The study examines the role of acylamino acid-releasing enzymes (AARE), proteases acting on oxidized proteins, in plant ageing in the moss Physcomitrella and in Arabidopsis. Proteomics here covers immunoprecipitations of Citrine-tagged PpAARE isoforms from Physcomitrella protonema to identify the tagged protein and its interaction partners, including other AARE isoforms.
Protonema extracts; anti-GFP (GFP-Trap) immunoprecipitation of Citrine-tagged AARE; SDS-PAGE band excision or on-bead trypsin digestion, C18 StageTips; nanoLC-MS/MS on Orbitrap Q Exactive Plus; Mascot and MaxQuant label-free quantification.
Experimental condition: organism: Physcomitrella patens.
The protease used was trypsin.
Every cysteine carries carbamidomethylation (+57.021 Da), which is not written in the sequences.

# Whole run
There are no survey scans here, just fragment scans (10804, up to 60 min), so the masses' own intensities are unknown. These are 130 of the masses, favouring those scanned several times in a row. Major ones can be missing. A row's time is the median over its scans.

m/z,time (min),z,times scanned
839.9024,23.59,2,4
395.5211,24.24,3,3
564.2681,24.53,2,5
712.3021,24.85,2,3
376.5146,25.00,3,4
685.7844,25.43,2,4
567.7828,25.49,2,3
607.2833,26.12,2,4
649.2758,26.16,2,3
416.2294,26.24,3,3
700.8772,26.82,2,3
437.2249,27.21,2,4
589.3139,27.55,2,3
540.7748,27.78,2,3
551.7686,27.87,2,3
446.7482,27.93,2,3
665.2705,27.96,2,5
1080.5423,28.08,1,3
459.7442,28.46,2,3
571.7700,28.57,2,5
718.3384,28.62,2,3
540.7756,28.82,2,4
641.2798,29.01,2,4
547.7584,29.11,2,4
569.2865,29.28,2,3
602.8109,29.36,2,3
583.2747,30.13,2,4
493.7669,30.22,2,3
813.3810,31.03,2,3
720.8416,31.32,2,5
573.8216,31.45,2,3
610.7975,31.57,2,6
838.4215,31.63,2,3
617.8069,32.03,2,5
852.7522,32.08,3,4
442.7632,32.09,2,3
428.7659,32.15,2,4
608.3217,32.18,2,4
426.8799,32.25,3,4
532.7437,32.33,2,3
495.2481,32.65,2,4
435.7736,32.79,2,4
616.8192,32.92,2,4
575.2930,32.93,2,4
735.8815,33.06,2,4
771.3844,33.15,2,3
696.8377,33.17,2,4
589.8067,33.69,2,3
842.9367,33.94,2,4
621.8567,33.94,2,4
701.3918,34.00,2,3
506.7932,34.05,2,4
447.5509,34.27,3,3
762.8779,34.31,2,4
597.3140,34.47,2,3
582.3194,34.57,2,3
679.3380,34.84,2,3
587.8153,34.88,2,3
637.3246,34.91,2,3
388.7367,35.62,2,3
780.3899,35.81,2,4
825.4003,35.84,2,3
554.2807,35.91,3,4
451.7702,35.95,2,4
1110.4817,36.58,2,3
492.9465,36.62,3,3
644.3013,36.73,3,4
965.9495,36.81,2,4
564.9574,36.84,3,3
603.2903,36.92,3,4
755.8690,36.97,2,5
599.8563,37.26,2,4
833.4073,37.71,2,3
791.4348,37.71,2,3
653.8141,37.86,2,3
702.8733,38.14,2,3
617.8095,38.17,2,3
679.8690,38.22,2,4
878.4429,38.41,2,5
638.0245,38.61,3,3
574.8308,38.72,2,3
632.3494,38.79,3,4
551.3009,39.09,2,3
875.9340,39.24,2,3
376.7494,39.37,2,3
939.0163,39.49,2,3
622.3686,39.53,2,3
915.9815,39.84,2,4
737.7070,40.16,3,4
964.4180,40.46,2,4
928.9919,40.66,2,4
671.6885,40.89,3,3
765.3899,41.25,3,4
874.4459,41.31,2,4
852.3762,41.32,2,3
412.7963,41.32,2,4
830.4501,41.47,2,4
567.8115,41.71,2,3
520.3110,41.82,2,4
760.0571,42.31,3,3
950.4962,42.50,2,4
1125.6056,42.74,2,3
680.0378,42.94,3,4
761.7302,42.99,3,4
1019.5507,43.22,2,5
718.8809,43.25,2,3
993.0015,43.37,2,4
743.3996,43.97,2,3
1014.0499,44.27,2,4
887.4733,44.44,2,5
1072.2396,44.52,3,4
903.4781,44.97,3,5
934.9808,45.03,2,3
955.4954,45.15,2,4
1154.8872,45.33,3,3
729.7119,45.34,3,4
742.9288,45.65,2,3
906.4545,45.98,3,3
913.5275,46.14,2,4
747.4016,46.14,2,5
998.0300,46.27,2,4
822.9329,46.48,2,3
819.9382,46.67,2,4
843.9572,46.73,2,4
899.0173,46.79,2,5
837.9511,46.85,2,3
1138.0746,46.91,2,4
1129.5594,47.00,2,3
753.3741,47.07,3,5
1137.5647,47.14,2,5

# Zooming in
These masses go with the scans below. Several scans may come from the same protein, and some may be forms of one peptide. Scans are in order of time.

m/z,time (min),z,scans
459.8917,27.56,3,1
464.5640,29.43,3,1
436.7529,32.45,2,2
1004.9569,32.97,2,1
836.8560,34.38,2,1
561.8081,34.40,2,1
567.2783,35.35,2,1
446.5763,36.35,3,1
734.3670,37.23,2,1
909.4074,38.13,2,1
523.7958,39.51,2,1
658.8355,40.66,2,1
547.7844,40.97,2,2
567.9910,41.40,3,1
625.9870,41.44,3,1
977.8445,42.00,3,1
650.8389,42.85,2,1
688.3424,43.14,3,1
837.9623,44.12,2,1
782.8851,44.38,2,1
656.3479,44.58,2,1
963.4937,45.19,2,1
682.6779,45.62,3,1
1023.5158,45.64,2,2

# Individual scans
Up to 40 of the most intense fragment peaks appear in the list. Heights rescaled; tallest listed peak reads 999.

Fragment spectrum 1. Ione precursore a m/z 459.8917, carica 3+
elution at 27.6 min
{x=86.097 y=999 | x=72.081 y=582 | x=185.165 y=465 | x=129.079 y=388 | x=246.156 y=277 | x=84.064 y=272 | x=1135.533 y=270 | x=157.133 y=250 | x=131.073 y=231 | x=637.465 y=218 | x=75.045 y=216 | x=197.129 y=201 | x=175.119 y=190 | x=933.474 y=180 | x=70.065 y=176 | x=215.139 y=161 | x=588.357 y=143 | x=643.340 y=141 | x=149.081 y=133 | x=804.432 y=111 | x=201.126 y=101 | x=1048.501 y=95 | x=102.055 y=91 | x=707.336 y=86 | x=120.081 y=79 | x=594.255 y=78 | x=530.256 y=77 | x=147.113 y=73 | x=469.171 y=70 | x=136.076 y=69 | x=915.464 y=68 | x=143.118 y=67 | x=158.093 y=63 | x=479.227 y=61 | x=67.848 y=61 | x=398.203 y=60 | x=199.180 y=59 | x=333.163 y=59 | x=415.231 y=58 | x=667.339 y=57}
Potential peptides:
1. EISDETDRVTGR | very high, 99%
Ions assigned: 72.081: imm(V), 86.097: imm(L/I), 102.055: a1, 158.093: y1-17, 175.119: y1, 215.139: a2, 415.231: y4-17, 588.357: y5, 804.432: y7, 915.464: y8-18, 933.474: y8, 1048.501: y9, 1135.533: y10

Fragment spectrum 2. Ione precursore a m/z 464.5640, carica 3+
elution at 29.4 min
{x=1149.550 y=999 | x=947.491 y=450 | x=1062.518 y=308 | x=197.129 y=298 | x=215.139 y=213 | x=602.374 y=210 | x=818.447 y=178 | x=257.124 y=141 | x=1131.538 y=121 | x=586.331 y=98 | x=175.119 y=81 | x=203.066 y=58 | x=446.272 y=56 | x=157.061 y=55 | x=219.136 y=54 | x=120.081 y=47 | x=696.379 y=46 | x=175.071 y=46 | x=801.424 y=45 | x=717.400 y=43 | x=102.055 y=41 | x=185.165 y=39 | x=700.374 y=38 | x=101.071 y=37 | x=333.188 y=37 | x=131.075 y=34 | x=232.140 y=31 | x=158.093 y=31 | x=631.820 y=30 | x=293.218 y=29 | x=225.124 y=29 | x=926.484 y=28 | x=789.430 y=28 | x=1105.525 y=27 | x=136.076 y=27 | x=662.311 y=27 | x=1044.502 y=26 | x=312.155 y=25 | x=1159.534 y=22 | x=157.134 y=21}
Potential peptides:
1. EISDETDRITGR | very high, 99%
Ions assigned: 102.055: a1, 158.093: y1-17, 175.071: internal SD-28, 175.119: y1, 203.066: internal SD, 215.139: a2, 225.124: b2-18, 232.140: y2, 312.155: b3-18, 333.188: y3, 446.272: y4, 602.374: y5, 631.820: y11^2, 700.374: y6-17, 717.400: y6, 801.424: y7-17, 818.447: y7, 947.491: y8, 1044.502: y9-18, 1062.518: y9, 1131.538: y10-18, 1149.550: y10

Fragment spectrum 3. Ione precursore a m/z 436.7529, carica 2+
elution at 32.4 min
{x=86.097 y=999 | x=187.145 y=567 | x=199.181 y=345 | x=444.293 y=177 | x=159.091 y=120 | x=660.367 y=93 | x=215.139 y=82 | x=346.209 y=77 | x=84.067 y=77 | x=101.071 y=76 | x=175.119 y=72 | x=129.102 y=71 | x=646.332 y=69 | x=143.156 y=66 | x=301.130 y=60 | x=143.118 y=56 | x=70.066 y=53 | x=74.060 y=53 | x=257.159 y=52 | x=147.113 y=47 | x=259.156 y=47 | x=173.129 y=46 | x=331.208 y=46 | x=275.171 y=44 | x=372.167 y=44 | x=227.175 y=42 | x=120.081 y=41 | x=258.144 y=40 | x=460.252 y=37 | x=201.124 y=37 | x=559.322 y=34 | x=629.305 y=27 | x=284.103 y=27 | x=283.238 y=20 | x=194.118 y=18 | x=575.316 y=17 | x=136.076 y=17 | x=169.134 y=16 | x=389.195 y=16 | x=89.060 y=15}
Potential peptides:
1. LIWNAQK | very high, 99%
Ions assigned: 86.097: imm(L/I), 101.071: imm(Q), 129.102: y1-18, 147.113: y1, 159.091: imm(W), 199.181: a2, 227.175: b2, 257.159: y2-18, 258.144: y2-17, 275.171: y2, 301.130: internal WN, 346.209: y3, 372.167: internal WNA, 460.252: y4, 629.305: y5-17, 646.332: y5

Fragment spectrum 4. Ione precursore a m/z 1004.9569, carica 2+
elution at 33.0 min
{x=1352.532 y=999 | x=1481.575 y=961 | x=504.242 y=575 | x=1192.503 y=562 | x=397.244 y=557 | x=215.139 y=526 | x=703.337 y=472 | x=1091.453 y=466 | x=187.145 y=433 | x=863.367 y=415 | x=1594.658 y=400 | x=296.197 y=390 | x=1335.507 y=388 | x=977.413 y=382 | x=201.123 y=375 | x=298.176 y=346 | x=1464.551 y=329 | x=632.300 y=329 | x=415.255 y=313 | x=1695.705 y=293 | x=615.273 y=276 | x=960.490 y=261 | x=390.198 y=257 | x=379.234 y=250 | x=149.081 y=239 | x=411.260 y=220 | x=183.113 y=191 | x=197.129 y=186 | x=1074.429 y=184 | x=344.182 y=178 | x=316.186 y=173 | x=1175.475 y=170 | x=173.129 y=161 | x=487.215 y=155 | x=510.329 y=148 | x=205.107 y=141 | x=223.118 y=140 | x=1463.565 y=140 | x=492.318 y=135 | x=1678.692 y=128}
Potential peptides:
1. VTITLECTNNCAQNNEK | very high, 99%
Ions assigned: 173.129: a2, 183.113: b2-18, 187.145: internal TI-28, 197.129: internal TI-18, 201.123: b2, 215.139: internal TI, 296.197: b3-18, 298.176: internal TIT-18, 316.186: internal TIT, 344.182: internal TLE, 390.198: y3, 397.244: b4-18, 415.255: b4, 487.215: y4-17, 504.242: y4, 510.329: b5-18, 615.273: y5-17, 632.300: y5, 703.337: y6, 863.367: y7, 977.413: y8, 1074.429: y9-17, 1091.453: y9, 1175.475: y10-17, 1192.503: y10, 1335.507: y11-17, 1352.532: y11, 1463.565: y12-18, 1464.551: y12-17, 1481.575: y12, 1594.658: y13, 1678.692: y14-17, 1695.705: y14

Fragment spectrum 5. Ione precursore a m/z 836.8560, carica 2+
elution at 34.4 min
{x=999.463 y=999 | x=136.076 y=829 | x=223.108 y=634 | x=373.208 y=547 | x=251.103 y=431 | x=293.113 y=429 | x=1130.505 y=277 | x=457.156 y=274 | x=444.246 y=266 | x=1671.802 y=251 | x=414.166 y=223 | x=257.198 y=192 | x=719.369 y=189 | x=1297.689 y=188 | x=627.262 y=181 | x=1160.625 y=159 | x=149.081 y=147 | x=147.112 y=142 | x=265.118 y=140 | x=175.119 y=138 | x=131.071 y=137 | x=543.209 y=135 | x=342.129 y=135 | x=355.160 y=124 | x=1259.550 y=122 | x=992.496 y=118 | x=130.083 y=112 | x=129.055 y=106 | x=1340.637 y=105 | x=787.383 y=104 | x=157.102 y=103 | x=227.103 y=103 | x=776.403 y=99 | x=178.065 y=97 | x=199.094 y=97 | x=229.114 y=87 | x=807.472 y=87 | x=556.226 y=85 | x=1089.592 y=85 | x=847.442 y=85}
Potential peptides:
1. SYYEMPDEDVAPEK | very high, 99%
Ions assigned: 136.076: imm(Y), 147.112: y1, 223.108: a2, 227.103: internal PE, 251.103: b2, 265.118: internal YE-28, 293.113: internal YE, 342.129: internal PDE, 373.208: y3, 414.166: b3, 444.246: y4, 457.156: internal PDED, 543.209: b4, 556.226: internal PDEDV, 627.262: internal PDEDVA, 787.383: y7, 999.463: y9, 1130.505: y10, 1259.550: y11

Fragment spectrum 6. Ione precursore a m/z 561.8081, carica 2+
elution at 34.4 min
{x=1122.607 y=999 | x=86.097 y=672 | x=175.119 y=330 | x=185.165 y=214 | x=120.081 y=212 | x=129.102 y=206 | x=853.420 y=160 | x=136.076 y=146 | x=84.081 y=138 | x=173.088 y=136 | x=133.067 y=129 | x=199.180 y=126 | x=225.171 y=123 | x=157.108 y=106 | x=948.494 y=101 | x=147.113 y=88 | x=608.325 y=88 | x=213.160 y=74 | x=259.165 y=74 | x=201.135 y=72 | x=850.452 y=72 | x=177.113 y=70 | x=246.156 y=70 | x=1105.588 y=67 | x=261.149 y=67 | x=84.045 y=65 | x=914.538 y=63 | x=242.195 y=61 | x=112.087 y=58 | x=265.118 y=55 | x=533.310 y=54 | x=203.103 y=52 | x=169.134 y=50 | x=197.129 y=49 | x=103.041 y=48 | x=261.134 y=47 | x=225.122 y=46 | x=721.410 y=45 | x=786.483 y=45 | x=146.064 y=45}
Potential peptides:
1. RIPYGFVDR | high, 90%
Ions assigned: 86.097: imm(L/I), 112.087: imm(R-17), 120.081: imm(F), 136.076: imm(Y), 157.108: y1-18, 175.119: y1, 242.195: a2, 853.420: y7, 948.494: b8, 1122.607: precursor

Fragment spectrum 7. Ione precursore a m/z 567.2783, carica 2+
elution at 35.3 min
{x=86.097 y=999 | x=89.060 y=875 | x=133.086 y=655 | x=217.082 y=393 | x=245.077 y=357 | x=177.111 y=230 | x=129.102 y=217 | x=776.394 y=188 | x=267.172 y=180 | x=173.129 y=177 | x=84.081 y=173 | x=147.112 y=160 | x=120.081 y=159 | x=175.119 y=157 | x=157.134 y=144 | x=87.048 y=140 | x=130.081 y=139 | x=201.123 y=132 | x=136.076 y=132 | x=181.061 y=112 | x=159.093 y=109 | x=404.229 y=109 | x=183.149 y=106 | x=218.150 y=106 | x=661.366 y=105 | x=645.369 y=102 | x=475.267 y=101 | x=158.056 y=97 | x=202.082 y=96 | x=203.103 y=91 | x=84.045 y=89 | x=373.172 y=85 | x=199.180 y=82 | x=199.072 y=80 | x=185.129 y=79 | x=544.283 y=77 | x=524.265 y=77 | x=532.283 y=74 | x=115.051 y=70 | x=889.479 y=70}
Potential peptides:
1. DEIDSVAWAK | very high, 99%
Ions assigned: 84.045: imm(E-18), 84.081: imm(K-17), 86.097: imm(L/I), 129.102: y1-18, 147.112: y1, 159.093: imm(W), 201.123: y2-17, 217.082: a2, 218.150: y2, 245.077: b2, 373.172: internal DSVA, 404.229: y3, 475.267: y4, 661.366: y6, 776.394: y7, 889.479: y8

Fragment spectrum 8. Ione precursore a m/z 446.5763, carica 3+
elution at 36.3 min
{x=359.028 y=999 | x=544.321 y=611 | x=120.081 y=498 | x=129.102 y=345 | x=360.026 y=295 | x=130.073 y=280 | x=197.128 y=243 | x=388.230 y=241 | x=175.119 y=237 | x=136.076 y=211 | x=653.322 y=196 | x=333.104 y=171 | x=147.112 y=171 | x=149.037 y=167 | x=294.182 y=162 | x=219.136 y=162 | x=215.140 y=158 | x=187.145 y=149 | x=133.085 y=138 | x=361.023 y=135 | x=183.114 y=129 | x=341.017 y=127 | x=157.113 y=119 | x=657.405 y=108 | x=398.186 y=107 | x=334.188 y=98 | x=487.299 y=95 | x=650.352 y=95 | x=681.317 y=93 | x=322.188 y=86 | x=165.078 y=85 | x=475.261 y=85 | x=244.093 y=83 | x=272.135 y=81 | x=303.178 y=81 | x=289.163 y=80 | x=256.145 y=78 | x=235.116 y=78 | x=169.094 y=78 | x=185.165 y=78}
Potential peptides:
1. LM[+15.9949]HPWIGVVNR | very high, 98%
Ions assigned: 175.119: y1, 197.128: b2-64, 272.135: y2-17, 289.163: y2, 334.188: b3-64, 388.230: y3, 398.186: b3, 487.299: y4, 544.321: y5, 653.322: a5, 657.405: y6, 681.317: b5

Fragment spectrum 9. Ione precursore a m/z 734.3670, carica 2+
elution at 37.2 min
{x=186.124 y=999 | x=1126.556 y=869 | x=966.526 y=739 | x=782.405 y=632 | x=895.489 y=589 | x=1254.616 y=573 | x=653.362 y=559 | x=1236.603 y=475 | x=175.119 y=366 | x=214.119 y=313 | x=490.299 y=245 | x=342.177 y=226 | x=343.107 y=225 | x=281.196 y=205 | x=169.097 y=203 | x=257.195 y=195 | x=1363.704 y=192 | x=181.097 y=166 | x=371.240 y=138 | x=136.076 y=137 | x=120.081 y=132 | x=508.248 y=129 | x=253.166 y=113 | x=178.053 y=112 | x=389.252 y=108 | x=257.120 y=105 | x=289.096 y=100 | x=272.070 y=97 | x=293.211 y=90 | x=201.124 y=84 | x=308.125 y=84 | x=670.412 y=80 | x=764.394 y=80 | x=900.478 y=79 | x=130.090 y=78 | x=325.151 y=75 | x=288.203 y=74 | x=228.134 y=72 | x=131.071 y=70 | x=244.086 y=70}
Potential peptides:
1. NVQCALEYTTLR | very high, 99%
Ions assigned: 136.076: imm(Y), 175.119: y1, 186.124: a2, 214.119: b2, 228.134: internal VQ, 288.203: y2, 289.096: internal QC, 325.151: b3-17, 342.177: b3, 371.240: y3-18, 389.252: y3, 490.299: y4, 653.362: y5, 764.394: y6-18, 782.405: y6, 895.489: y7, 966.526: y8, 1126.556: y9, 1236.603: y10-18, 1254.616: y10

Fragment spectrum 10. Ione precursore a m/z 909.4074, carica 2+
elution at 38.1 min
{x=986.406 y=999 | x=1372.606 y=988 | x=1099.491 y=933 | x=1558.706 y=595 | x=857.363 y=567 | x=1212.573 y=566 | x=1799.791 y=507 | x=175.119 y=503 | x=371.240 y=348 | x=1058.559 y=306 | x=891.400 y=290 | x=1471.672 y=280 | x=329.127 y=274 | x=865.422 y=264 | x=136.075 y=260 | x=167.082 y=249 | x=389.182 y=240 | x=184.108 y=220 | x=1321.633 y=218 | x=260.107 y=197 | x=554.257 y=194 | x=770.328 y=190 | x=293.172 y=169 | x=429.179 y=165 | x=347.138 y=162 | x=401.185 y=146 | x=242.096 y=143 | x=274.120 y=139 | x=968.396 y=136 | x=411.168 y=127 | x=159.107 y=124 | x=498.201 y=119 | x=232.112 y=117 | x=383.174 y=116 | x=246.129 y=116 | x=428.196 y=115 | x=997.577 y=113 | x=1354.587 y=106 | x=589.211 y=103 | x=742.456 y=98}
Potential peptides:
1. QMSVCLIESSETYDR | very high, 99%
Ions assigned: 136.075: imm(Y), 175.119: y1, 232.112: a2, 242.096: b2-18, 246.129: internal CL-28, 260.107: b2, 274.120: internal CL, 329.127: b3-18, 347.138: b3, 428.196: b4-18, 554.257: y4, 589.211: b5-17, 770.328: y6, 857.363: y7, 968.396: y8-18, 986.406: y8, 1099.491: y9, 1212.573: y10, 1354.587: y11-18, 1372.606: y11, 1471.672: y12, 1558.706: y13

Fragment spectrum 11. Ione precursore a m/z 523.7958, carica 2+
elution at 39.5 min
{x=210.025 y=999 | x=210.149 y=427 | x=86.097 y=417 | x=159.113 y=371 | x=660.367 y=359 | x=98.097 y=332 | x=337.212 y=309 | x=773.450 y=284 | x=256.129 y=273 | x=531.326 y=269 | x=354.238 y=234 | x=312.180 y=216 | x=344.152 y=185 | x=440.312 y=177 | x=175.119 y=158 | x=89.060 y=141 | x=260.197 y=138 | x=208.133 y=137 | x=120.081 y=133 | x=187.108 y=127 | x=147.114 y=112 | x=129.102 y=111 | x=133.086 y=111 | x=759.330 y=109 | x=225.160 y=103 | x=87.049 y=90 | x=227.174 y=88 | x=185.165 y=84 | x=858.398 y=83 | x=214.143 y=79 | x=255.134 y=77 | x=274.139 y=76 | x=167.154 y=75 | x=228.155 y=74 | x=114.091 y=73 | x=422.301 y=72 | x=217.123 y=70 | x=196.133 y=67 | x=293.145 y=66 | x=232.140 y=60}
Potential peptides:
1. SSVLESIVGR | very high, 98%
Ions assigned: 86.097: imm(L/I), 175.119: y1, 232.140: y2, 256.129: b3-18, 274.139: b3, 531.326: y5, 660.367: y6, 773.450: y7

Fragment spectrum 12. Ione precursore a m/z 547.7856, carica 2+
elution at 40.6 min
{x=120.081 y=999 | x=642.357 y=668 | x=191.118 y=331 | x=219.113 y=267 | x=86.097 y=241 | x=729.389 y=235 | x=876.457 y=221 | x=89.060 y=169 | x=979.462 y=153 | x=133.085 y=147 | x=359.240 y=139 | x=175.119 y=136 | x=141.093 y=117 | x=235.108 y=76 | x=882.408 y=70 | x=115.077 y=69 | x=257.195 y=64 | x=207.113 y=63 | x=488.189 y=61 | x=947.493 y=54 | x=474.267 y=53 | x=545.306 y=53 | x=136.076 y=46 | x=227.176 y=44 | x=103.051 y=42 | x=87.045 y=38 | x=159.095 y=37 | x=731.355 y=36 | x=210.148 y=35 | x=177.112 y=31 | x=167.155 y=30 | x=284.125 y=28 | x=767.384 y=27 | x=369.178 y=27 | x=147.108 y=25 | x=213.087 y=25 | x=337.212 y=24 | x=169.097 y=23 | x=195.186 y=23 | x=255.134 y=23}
Potential peptides:
1. FAFSPADLAR | very high, 99%
Ions assigned: 86.097: imm(L/I), 120.081: imm(F), 169.097: internal PA, 175.119: y1, 191.118: a2, 207.113: internal FS-28, 219.113: b2, 235.108: internal FS, 284.125: internal PAD, 359.240: y3, 474.267: y4, 545.306: y5, 642.357: y6, 729.389: y7, 876.457: y8, 947.493: y9

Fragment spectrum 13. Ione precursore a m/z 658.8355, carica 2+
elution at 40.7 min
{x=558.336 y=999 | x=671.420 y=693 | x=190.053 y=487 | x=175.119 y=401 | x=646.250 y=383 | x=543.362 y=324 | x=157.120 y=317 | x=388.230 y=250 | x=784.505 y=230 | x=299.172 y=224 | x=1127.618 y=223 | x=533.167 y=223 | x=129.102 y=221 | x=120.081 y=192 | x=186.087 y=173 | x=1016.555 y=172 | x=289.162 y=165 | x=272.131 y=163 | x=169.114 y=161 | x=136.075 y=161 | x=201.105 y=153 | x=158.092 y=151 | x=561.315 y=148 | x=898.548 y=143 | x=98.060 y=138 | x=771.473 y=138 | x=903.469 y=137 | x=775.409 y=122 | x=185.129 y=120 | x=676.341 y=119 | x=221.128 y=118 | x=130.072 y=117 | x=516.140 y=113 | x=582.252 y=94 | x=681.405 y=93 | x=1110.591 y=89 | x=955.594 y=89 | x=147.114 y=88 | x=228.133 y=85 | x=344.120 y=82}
Potential peptides:
1. [+42.0106]-M[+15.9949]DNNLIGLVNR | very high, 99%
Ions assigned: 158.092: y1-17, 175.119: y1, 190.053: b1, 228.133: internal NL, 289.162: y2, 344.120: internal DNN, 388.230: y3, 516.140: b4-17, 533.167: b4, 558.336: y5, 582.252: b5-64, 646.250: b5, 671.420: y6, 784.505: y7, 898.548: y8, 1110.591: y10-17, 1127.618: y10

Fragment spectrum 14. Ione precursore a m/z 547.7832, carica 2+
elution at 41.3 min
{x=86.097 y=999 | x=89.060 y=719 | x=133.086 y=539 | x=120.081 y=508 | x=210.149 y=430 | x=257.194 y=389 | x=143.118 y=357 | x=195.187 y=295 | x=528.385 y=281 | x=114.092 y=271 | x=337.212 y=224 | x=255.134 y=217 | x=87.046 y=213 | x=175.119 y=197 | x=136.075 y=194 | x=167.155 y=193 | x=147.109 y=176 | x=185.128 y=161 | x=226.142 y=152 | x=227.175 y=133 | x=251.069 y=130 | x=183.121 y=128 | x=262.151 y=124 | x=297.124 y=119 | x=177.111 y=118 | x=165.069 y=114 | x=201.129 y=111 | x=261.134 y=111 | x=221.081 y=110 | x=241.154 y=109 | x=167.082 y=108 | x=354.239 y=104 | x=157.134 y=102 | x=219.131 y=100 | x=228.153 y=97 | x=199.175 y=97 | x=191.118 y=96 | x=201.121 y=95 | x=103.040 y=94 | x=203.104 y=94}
Potential peptides:
1. FAFSPADLAR | low, 60%
2. something unlisted | low, 40%
Ions assigned: 86.097: imm(L/I), 120.081: imm(F), 175.119: y1, 191.118: a2

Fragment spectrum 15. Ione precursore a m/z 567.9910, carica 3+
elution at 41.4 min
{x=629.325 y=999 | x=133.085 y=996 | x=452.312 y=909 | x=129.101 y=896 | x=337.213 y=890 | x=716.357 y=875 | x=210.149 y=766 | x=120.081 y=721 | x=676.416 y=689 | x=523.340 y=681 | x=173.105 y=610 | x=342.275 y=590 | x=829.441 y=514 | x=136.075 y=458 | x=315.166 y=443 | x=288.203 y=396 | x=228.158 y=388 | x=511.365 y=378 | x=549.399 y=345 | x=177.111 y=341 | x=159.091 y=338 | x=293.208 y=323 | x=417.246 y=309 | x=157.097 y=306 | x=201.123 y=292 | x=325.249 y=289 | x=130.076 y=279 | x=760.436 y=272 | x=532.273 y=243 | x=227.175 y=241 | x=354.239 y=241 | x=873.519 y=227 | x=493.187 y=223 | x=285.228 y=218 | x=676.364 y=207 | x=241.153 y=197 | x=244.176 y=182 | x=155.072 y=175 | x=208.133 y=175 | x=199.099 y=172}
Potential peptides:
1. VKTVQFGIISPDEIR | low, 60%
2. VKTVQFGILSPDEIR | low, 40%
Ions assigned, assuming the first: 120.081: imm(F), 288.203: y2, 315.166: y5^2, 417.246: y3, 532.273: y4, 629.325: y5, 716.357: y6, 760.436: b7, 829.441: y7, 873.519: b8

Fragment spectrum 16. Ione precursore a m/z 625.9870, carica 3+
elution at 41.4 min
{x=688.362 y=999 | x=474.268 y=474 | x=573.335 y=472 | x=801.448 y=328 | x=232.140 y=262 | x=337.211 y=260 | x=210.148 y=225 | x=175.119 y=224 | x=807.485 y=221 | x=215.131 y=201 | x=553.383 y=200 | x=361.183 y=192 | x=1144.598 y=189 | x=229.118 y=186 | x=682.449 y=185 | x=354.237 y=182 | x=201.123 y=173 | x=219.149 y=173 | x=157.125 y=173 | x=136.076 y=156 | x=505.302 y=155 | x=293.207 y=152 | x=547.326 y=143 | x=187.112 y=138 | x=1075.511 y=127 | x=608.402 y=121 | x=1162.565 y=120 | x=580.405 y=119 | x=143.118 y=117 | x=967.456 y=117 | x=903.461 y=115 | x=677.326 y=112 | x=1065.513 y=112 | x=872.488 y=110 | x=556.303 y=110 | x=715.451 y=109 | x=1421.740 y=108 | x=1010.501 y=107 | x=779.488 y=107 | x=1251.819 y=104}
Potential peptides:
1. LDLM[+15.9949]DKGTNALDVLEGR | very high, 99%
Ions assigned: 175.119: y1, 201.123: a2, 229.118: b2, 232.140: y2, 361.183: y3, 474.268: y4, 556.303: y5-17, 573.335: y5, 688.362: y6, 801.448: y7, 872.488: y8, 1075.511: b10, 1144.598: y11

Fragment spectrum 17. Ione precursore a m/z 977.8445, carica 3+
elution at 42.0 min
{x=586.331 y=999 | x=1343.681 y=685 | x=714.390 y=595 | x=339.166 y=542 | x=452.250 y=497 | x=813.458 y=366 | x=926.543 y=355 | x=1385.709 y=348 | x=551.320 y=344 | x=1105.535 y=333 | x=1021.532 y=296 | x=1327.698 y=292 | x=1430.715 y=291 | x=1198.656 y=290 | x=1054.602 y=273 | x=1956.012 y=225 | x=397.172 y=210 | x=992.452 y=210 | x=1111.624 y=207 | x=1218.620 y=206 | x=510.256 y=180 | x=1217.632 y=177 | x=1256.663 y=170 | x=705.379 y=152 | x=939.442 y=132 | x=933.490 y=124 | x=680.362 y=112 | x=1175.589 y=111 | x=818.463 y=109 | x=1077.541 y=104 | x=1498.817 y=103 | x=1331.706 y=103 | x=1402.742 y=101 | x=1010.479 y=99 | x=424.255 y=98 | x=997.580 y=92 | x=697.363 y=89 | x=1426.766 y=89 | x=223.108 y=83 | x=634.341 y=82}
Potential peptides:
1. SYIEKPNCIILAVSPANQDIATSDAIK | high, 90%
Ions assigned: 223.108: a2, 634.341: y6, 705.379: y7, 818.463: y8, 933.490: y9, 992.452: b8, 1077.541: a9, 1105.535: b9, 1175.589: y11, 1218.620: b10, 1331.706: b11, 1343.681: y13, 1385.709: b12-17, 1402.742: b12, 1430.715: y14

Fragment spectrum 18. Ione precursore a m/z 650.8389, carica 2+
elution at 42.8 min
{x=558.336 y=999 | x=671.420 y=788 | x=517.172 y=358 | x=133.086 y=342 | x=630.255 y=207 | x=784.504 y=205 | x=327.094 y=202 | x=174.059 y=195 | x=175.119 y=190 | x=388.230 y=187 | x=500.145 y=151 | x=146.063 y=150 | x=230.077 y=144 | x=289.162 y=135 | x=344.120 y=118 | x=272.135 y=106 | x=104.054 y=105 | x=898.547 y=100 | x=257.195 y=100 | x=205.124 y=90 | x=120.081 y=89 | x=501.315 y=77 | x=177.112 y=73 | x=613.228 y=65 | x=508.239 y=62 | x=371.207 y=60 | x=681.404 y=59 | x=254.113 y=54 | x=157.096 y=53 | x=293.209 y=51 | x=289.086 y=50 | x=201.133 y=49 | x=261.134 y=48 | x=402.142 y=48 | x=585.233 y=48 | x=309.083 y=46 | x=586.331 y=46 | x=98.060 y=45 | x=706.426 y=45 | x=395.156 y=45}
Against scan 13, this peptide measures about 15.99 Da lighter. Recurring here: that scan's y1, y2, y3, y5, y6, y7 and y8. Shifted by that mass: scan 13's b1 to 174.059, b4 to 517.172, b5 to 630.255.
Potential peptides:
1. [+42.0106]-MDNNLIGLVNR | very high, 99%
Ions assigned: 104.054: imm(M), 146.063: a1, 174.059: b1, 175.119: y1, 230.077: internal DN, 272.135: y2-17, 289.086: b2, 289.162: y2, 344.120: internal DNN, 371.207: y3-17, 388.230: y3, 500.145: b4-17, 501.315: y4, 517.172: b4, 558.336: y5, 613.228: b5-17, 630.255: b5, 671.420: y6, 784.504: y7, 898.547: y8

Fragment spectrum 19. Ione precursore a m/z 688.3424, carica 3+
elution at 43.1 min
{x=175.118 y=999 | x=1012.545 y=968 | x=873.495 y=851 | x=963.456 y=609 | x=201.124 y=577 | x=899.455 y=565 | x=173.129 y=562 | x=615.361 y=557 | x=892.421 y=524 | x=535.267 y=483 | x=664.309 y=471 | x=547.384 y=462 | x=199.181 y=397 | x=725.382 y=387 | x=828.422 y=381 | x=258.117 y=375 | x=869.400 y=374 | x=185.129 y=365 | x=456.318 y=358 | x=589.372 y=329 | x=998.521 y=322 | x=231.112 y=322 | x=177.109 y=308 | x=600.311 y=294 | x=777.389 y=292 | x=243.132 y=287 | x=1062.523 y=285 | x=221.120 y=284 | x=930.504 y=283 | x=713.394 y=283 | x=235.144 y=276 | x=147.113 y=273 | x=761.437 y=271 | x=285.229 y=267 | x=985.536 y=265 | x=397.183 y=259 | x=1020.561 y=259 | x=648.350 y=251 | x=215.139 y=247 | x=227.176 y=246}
Potential peptides:
1. IAVEGQSDSIVADIENM[+15.9949]VR isolated at M+1 | high, 90%
Ions assigned: 175.118: y1, 185.129: b2, 535.267: y4, 600.311: y5-64, 664.309: y5, 713.394: y6-64, 777.389: y6, 828.422: y7-64, 869.400: b9-18, 892.421: y7, 899.455: y8-64, 963.456: y8, 998.521: y9-64, 1062.523: y9

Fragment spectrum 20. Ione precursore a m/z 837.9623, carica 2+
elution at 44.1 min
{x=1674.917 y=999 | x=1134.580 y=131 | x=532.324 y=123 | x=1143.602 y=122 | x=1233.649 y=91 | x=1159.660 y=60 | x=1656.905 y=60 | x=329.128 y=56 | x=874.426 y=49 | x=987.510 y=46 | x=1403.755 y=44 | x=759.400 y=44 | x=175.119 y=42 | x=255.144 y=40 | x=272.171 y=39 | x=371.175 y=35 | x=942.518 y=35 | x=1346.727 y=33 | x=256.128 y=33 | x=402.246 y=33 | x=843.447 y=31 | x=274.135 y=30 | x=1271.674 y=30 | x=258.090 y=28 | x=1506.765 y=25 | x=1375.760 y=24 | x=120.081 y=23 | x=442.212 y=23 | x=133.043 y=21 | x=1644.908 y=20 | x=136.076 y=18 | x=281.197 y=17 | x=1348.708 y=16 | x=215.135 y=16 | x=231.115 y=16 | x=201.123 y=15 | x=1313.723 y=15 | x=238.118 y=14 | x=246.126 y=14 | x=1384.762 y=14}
Potential peptides:
1. SSVLESIVGRDFLPR | high, 90%
Ions assigned: 120.081: imm(F), 175.119: y1, 255.144: y2-17, 256.128: b3-18, 272.171: y2, 532.324: y4, 843.447: y7-17, 942.518: y8-17, 1143.602: b11, 1159.660: y10, 1271.674: y11-17, 1375.760: a13, 1384.762: y12-17, 1403.755: b13, 1674.917: precursor
Apparently also in the isolation window: APCIVFIDEIDAVGR, 2+, precursor 837.93. Ions: 329.128: b3, 402.246: y4, 442.212: b4, 759.400: y7, 874.426: y8, 987.510: y9, 1134.580: y10, 1233.649: y11, 1346.727: y12, 1506.765: y13

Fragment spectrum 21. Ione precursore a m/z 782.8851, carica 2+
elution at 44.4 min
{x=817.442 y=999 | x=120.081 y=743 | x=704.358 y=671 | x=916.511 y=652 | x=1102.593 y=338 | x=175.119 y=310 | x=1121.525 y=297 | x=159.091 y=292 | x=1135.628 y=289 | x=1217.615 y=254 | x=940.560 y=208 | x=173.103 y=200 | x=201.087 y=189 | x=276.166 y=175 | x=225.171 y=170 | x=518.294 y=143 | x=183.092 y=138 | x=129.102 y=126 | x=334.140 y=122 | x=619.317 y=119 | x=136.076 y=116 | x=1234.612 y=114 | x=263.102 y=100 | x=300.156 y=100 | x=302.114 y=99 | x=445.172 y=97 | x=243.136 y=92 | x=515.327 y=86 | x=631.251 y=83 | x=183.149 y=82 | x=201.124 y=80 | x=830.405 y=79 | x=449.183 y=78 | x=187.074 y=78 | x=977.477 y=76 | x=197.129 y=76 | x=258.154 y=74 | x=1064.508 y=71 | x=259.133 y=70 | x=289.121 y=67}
Potential peptides:
1. EAFDWVIGEIETR | very high, 99%
Ions assigned: 120.081: imm(F), 159.091: imm(W), 175.119: y1, 201.087: b2, 243.136: internal EI, 258.154: y2-18, 263.102: internal FD, 276.166: y2, 300.156: internal IGE, 302.114: internal DW, 334.140: internal AFD, 445.172: b4-18, 449.183: internal FDW, 518.294: y4, 631.251: b5-18, 704.358: y6, 817.442: y7, 916.511: y8, 1102.593: y9, 1217.615: y10

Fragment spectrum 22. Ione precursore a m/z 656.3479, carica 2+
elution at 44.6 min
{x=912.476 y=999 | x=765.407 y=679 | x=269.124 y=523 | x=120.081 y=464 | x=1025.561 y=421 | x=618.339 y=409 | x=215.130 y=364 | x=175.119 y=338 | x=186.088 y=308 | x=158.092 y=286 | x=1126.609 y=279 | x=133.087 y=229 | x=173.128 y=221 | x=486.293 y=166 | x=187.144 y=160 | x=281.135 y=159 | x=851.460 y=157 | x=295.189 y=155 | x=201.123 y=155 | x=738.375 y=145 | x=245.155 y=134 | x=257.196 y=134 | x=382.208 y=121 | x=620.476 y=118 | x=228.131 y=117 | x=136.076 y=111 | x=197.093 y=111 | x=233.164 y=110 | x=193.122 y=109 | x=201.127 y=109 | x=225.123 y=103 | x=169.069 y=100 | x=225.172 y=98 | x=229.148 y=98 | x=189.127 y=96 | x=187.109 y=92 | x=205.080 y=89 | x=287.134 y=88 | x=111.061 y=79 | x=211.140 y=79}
Potential peptides:
1. NATLFFGCLLR | very high, 99%
Ions assigned: 120.081: imm(F), 158.092: a2, 175.119: y1, 186.088: b2, 269.124: b3-18, 287.134: b3, 382.208: b4-18, 618.339: y5, 765.407: y6, 912.476: y7, 1025.561: y8, 1126.609: y9

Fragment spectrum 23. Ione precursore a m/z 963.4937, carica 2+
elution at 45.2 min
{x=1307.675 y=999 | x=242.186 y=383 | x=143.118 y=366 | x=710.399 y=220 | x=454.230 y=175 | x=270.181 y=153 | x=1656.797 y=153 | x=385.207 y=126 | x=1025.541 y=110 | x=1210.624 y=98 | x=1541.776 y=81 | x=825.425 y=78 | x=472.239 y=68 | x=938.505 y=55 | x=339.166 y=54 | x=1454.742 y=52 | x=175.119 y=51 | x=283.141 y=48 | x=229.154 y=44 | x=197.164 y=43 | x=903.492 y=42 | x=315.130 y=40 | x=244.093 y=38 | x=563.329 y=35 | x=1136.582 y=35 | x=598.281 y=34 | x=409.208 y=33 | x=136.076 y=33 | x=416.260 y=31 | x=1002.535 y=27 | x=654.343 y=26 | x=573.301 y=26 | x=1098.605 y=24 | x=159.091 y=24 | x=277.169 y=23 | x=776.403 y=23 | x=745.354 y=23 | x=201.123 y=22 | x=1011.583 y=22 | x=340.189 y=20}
Potential peptides: not identified

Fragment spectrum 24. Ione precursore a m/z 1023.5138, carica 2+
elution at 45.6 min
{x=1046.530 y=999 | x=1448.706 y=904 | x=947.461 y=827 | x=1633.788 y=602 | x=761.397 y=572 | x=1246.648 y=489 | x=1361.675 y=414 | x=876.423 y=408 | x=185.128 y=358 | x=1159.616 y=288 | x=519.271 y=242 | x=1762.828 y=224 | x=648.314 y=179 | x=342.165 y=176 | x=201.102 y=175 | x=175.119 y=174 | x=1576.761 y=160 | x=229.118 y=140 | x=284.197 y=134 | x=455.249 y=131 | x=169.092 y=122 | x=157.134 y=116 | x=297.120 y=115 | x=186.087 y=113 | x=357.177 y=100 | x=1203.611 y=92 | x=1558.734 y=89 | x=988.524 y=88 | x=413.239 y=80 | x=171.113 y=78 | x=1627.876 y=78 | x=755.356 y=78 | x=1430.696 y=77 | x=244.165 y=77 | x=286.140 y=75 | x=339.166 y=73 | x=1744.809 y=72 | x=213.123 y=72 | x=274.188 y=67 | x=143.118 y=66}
Potential peptides:
1. IAVEGQSDSIVADIENMVR | very high, 99%
Ions assigned: 143.118: internal AV-28, 157.134: a2, 171.113: internal AV, 175.119: y1, 185.128: b2, 186.087: internal GQ, 229.118: internal VE, 274.188: y2, 284.197: b3, 286.140: internal VEG, 339.166: internal IEN-18, 357.177: internal IEN, 413.239: b4, 519.271: y4, 648.314: y5, 761.397: y6, 876.423: y7, 947.461: y8, 1046.530: y9, 1159.616: y10, 1246.648: y11, 1361.675: y12, 1430.696: y13-18, 1448.706: y13, 1576.761: y14, 1633.788: y15, 1744.809: y16-18, 1762.828: y16

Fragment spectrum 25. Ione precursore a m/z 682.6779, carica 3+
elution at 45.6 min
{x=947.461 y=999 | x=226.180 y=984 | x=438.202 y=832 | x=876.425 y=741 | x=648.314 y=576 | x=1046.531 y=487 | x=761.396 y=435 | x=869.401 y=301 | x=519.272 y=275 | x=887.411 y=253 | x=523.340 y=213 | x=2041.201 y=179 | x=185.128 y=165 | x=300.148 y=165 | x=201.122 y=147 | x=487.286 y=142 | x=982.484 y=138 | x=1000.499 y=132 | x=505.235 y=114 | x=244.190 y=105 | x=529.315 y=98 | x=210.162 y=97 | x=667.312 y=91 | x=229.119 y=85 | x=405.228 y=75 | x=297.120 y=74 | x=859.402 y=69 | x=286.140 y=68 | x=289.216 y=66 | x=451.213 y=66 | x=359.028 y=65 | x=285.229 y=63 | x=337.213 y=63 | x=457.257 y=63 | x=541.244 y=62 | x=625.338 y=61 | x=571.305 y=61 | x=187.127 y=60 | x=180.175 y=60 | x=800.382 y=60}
The same neutral mass as scan 24, at another charge and at about the same time. Recurring here: scan 24's b2, y4, y5, y6, y7, y8 and y9.
Potential peptides:
1. IAVEGQSDSIVADIENMVR | very high, 99%
Ions assigned: 185.128: b2, 201.122: internal SI, 229.119: internal VE, 286.140: internal VEG, 405.228: y3, 519.272: y4, 571.305: y10-18^2, 648.314: y5, 761.396: y6, 800.382: b8, 859.402: y7-17, 869.401: b9-18, 876.425: y7, 887.411: b9, 947.461: y8, 982.484: b10-18, 1000.499: b10, 1046.531: y9

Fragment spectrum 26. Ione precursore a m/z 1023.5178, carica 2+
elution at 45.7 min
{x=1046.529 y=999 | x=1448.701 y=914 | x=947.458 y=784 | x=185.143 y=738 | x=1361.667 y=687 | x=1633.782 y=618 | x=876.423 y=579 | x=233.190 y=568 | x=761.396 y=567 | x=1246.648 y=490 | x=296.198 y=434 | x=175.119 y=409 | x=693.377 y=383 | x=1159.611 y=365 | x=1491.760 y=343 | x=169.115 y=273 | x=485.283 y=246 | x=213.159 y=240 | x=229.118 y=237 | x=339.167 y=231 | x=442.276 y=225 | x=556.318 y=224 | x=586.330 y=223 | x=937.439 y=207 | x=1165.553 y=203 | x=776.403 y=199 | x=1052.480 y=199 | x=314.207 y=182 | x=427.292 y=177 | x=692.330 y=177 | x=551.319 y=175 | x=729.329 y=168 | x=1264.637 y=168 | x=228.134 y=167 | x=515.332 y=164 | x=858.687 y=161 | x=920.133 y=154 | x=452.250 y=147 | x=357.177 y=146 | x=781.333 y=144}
The same precursor as scan 24 and at about the same time. The peaks in common include scan 24's y7, y8, y9, y10, y11, y12, y13 and y15.
Potential peptides:
1. IAVEGQSDSIVADIENMVR | very high, 98%
Ions assigned: 175.119: y1, 213.159: internal IV, 229.118: internal VE, 339.167: internal IEN-18, 357.177: internal IEN, 452.250: b5-18, 761.396: y6, 876.423: y7, 947.458: y8, 1046.529: y9, 1159.611: y10, 1246.648: y11, 1361.667: y12, 1448.701: y13, 1633.782: y15

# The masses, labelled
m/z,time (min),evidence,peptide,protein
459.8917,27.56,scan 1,EISDETDRVTGR,a variant or close relative of Dynamin-related GTPase (A9SRT4)
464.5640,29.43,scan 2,EISDETDRITGR,Dynamin-related GTPase (A9SRT4)
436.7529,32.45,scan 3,LIWNAQK,DNA-directed RNA polymerase subunit (A0A2K1LAK1)
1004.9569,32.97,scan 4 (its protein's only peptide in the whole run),VTITLECTNNCAQNNEK,rpl33 (rests on one peptide)
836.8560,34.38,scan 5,SYYEMPDEDVAPEK,DNA-directed RNA polymerase subunit (A0A2K1LAK1)
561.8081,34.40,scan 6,RIPYGFVDR,DNA-directed RNA polymerase subunit (A0A2K1LAK1)
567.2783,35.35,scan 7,DEIDSVAWAK,Dynamin-related GTPase (A9SRT4)
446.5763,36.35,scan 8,LM[+15.9949]HPWIGVVNR,Dynamin-related GTPase (A9SRT4)
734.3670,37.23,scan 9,NVQCALEYTTLR,DNA-directed RNA polymerase subunit (A0A2K1LAK1)
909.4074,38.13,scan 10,QMSVCLIESSETYDR,DNA-directed RNA polymerase subunit (A0A2K1LAK1)
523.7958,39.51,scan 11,SSVLESIVGR,Dynamin-related GTPase (A9SRT4)
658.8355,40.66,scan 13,[+42.0106]-M[+15.9949]DNNLIGLVNR,Dynamin-related GTPase (A9SRT4)
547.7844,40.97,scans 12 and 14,FAFSPADLAR,DNA-directed RNA polymerase subunit (A0A2K1LAK1)
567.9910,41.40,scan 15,VKTVQFGIISPDEIR (I or L uncertain),DNA-directed RNA polymerase subunit (A0A2K1LAK1)
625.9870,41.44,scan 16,LDLM[+15.9949]DKGTNALDVLEGR,Dynamin-related GTPase (A9SRT4)
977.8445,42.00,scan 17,SYIEKPNCIILAVSPANQDIATSDAIK,Dynamin-related GTPase (A9SRT4)
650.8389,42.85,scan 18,[+42.0106]-MDNNLIGLVNR,Dynamin-related GTPase (A9SRT4)
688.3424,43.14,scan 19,IAVEGQSDSIVADIENM[+15.9949]VR isolated at M+1,Dynamin-related GTPase (A9SRT4)
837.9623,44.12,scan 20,SSVLESIVGRDFLPR,Dynamin-related GTPase (A9SRT4)
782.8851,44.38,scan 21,EAFDWVIGEIETR,DNA-directed RNA polymerase subunit (A0A2K1LAK1)
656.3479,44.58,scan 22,NATLFFGCLLR,DNA-directed RNA polymerase subunit (A0A2K1LAK1)
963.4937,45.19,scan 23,unlabelled,-
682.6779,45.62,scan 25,IAVEGQSDSIVADIENMVR,Dynamin-related GTPase (A9SRT4)
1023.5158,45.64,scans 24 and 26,IAVEGQSDSIVADIENMVR,Dynamin-related GTPase (A9SRT4)

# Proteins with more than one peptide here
- Scans 1, 2, 7, 8, 11, 13, 16, 17, 18, 19, 20, 24, 25 and 26: 10 peptides of Dynamin-related GTPase (LOC112296108, A9SRT4, Physcomitrium patens) or of its close relatives.
- Scans 3, 5, 6, 9, 10, 12, 15, 21 and 22: 9 peptides of DNA-directed RNA polymerase subunit (LOC112281735, A0A2K1LAK1, Physcomitrium patens). These scans cover residues 5-44, 795-803, 985-991, 1035-1045, 1062-1074, 1155-1166 and 1194-1207 of its 1820 residues. Scan 14 may belong here too.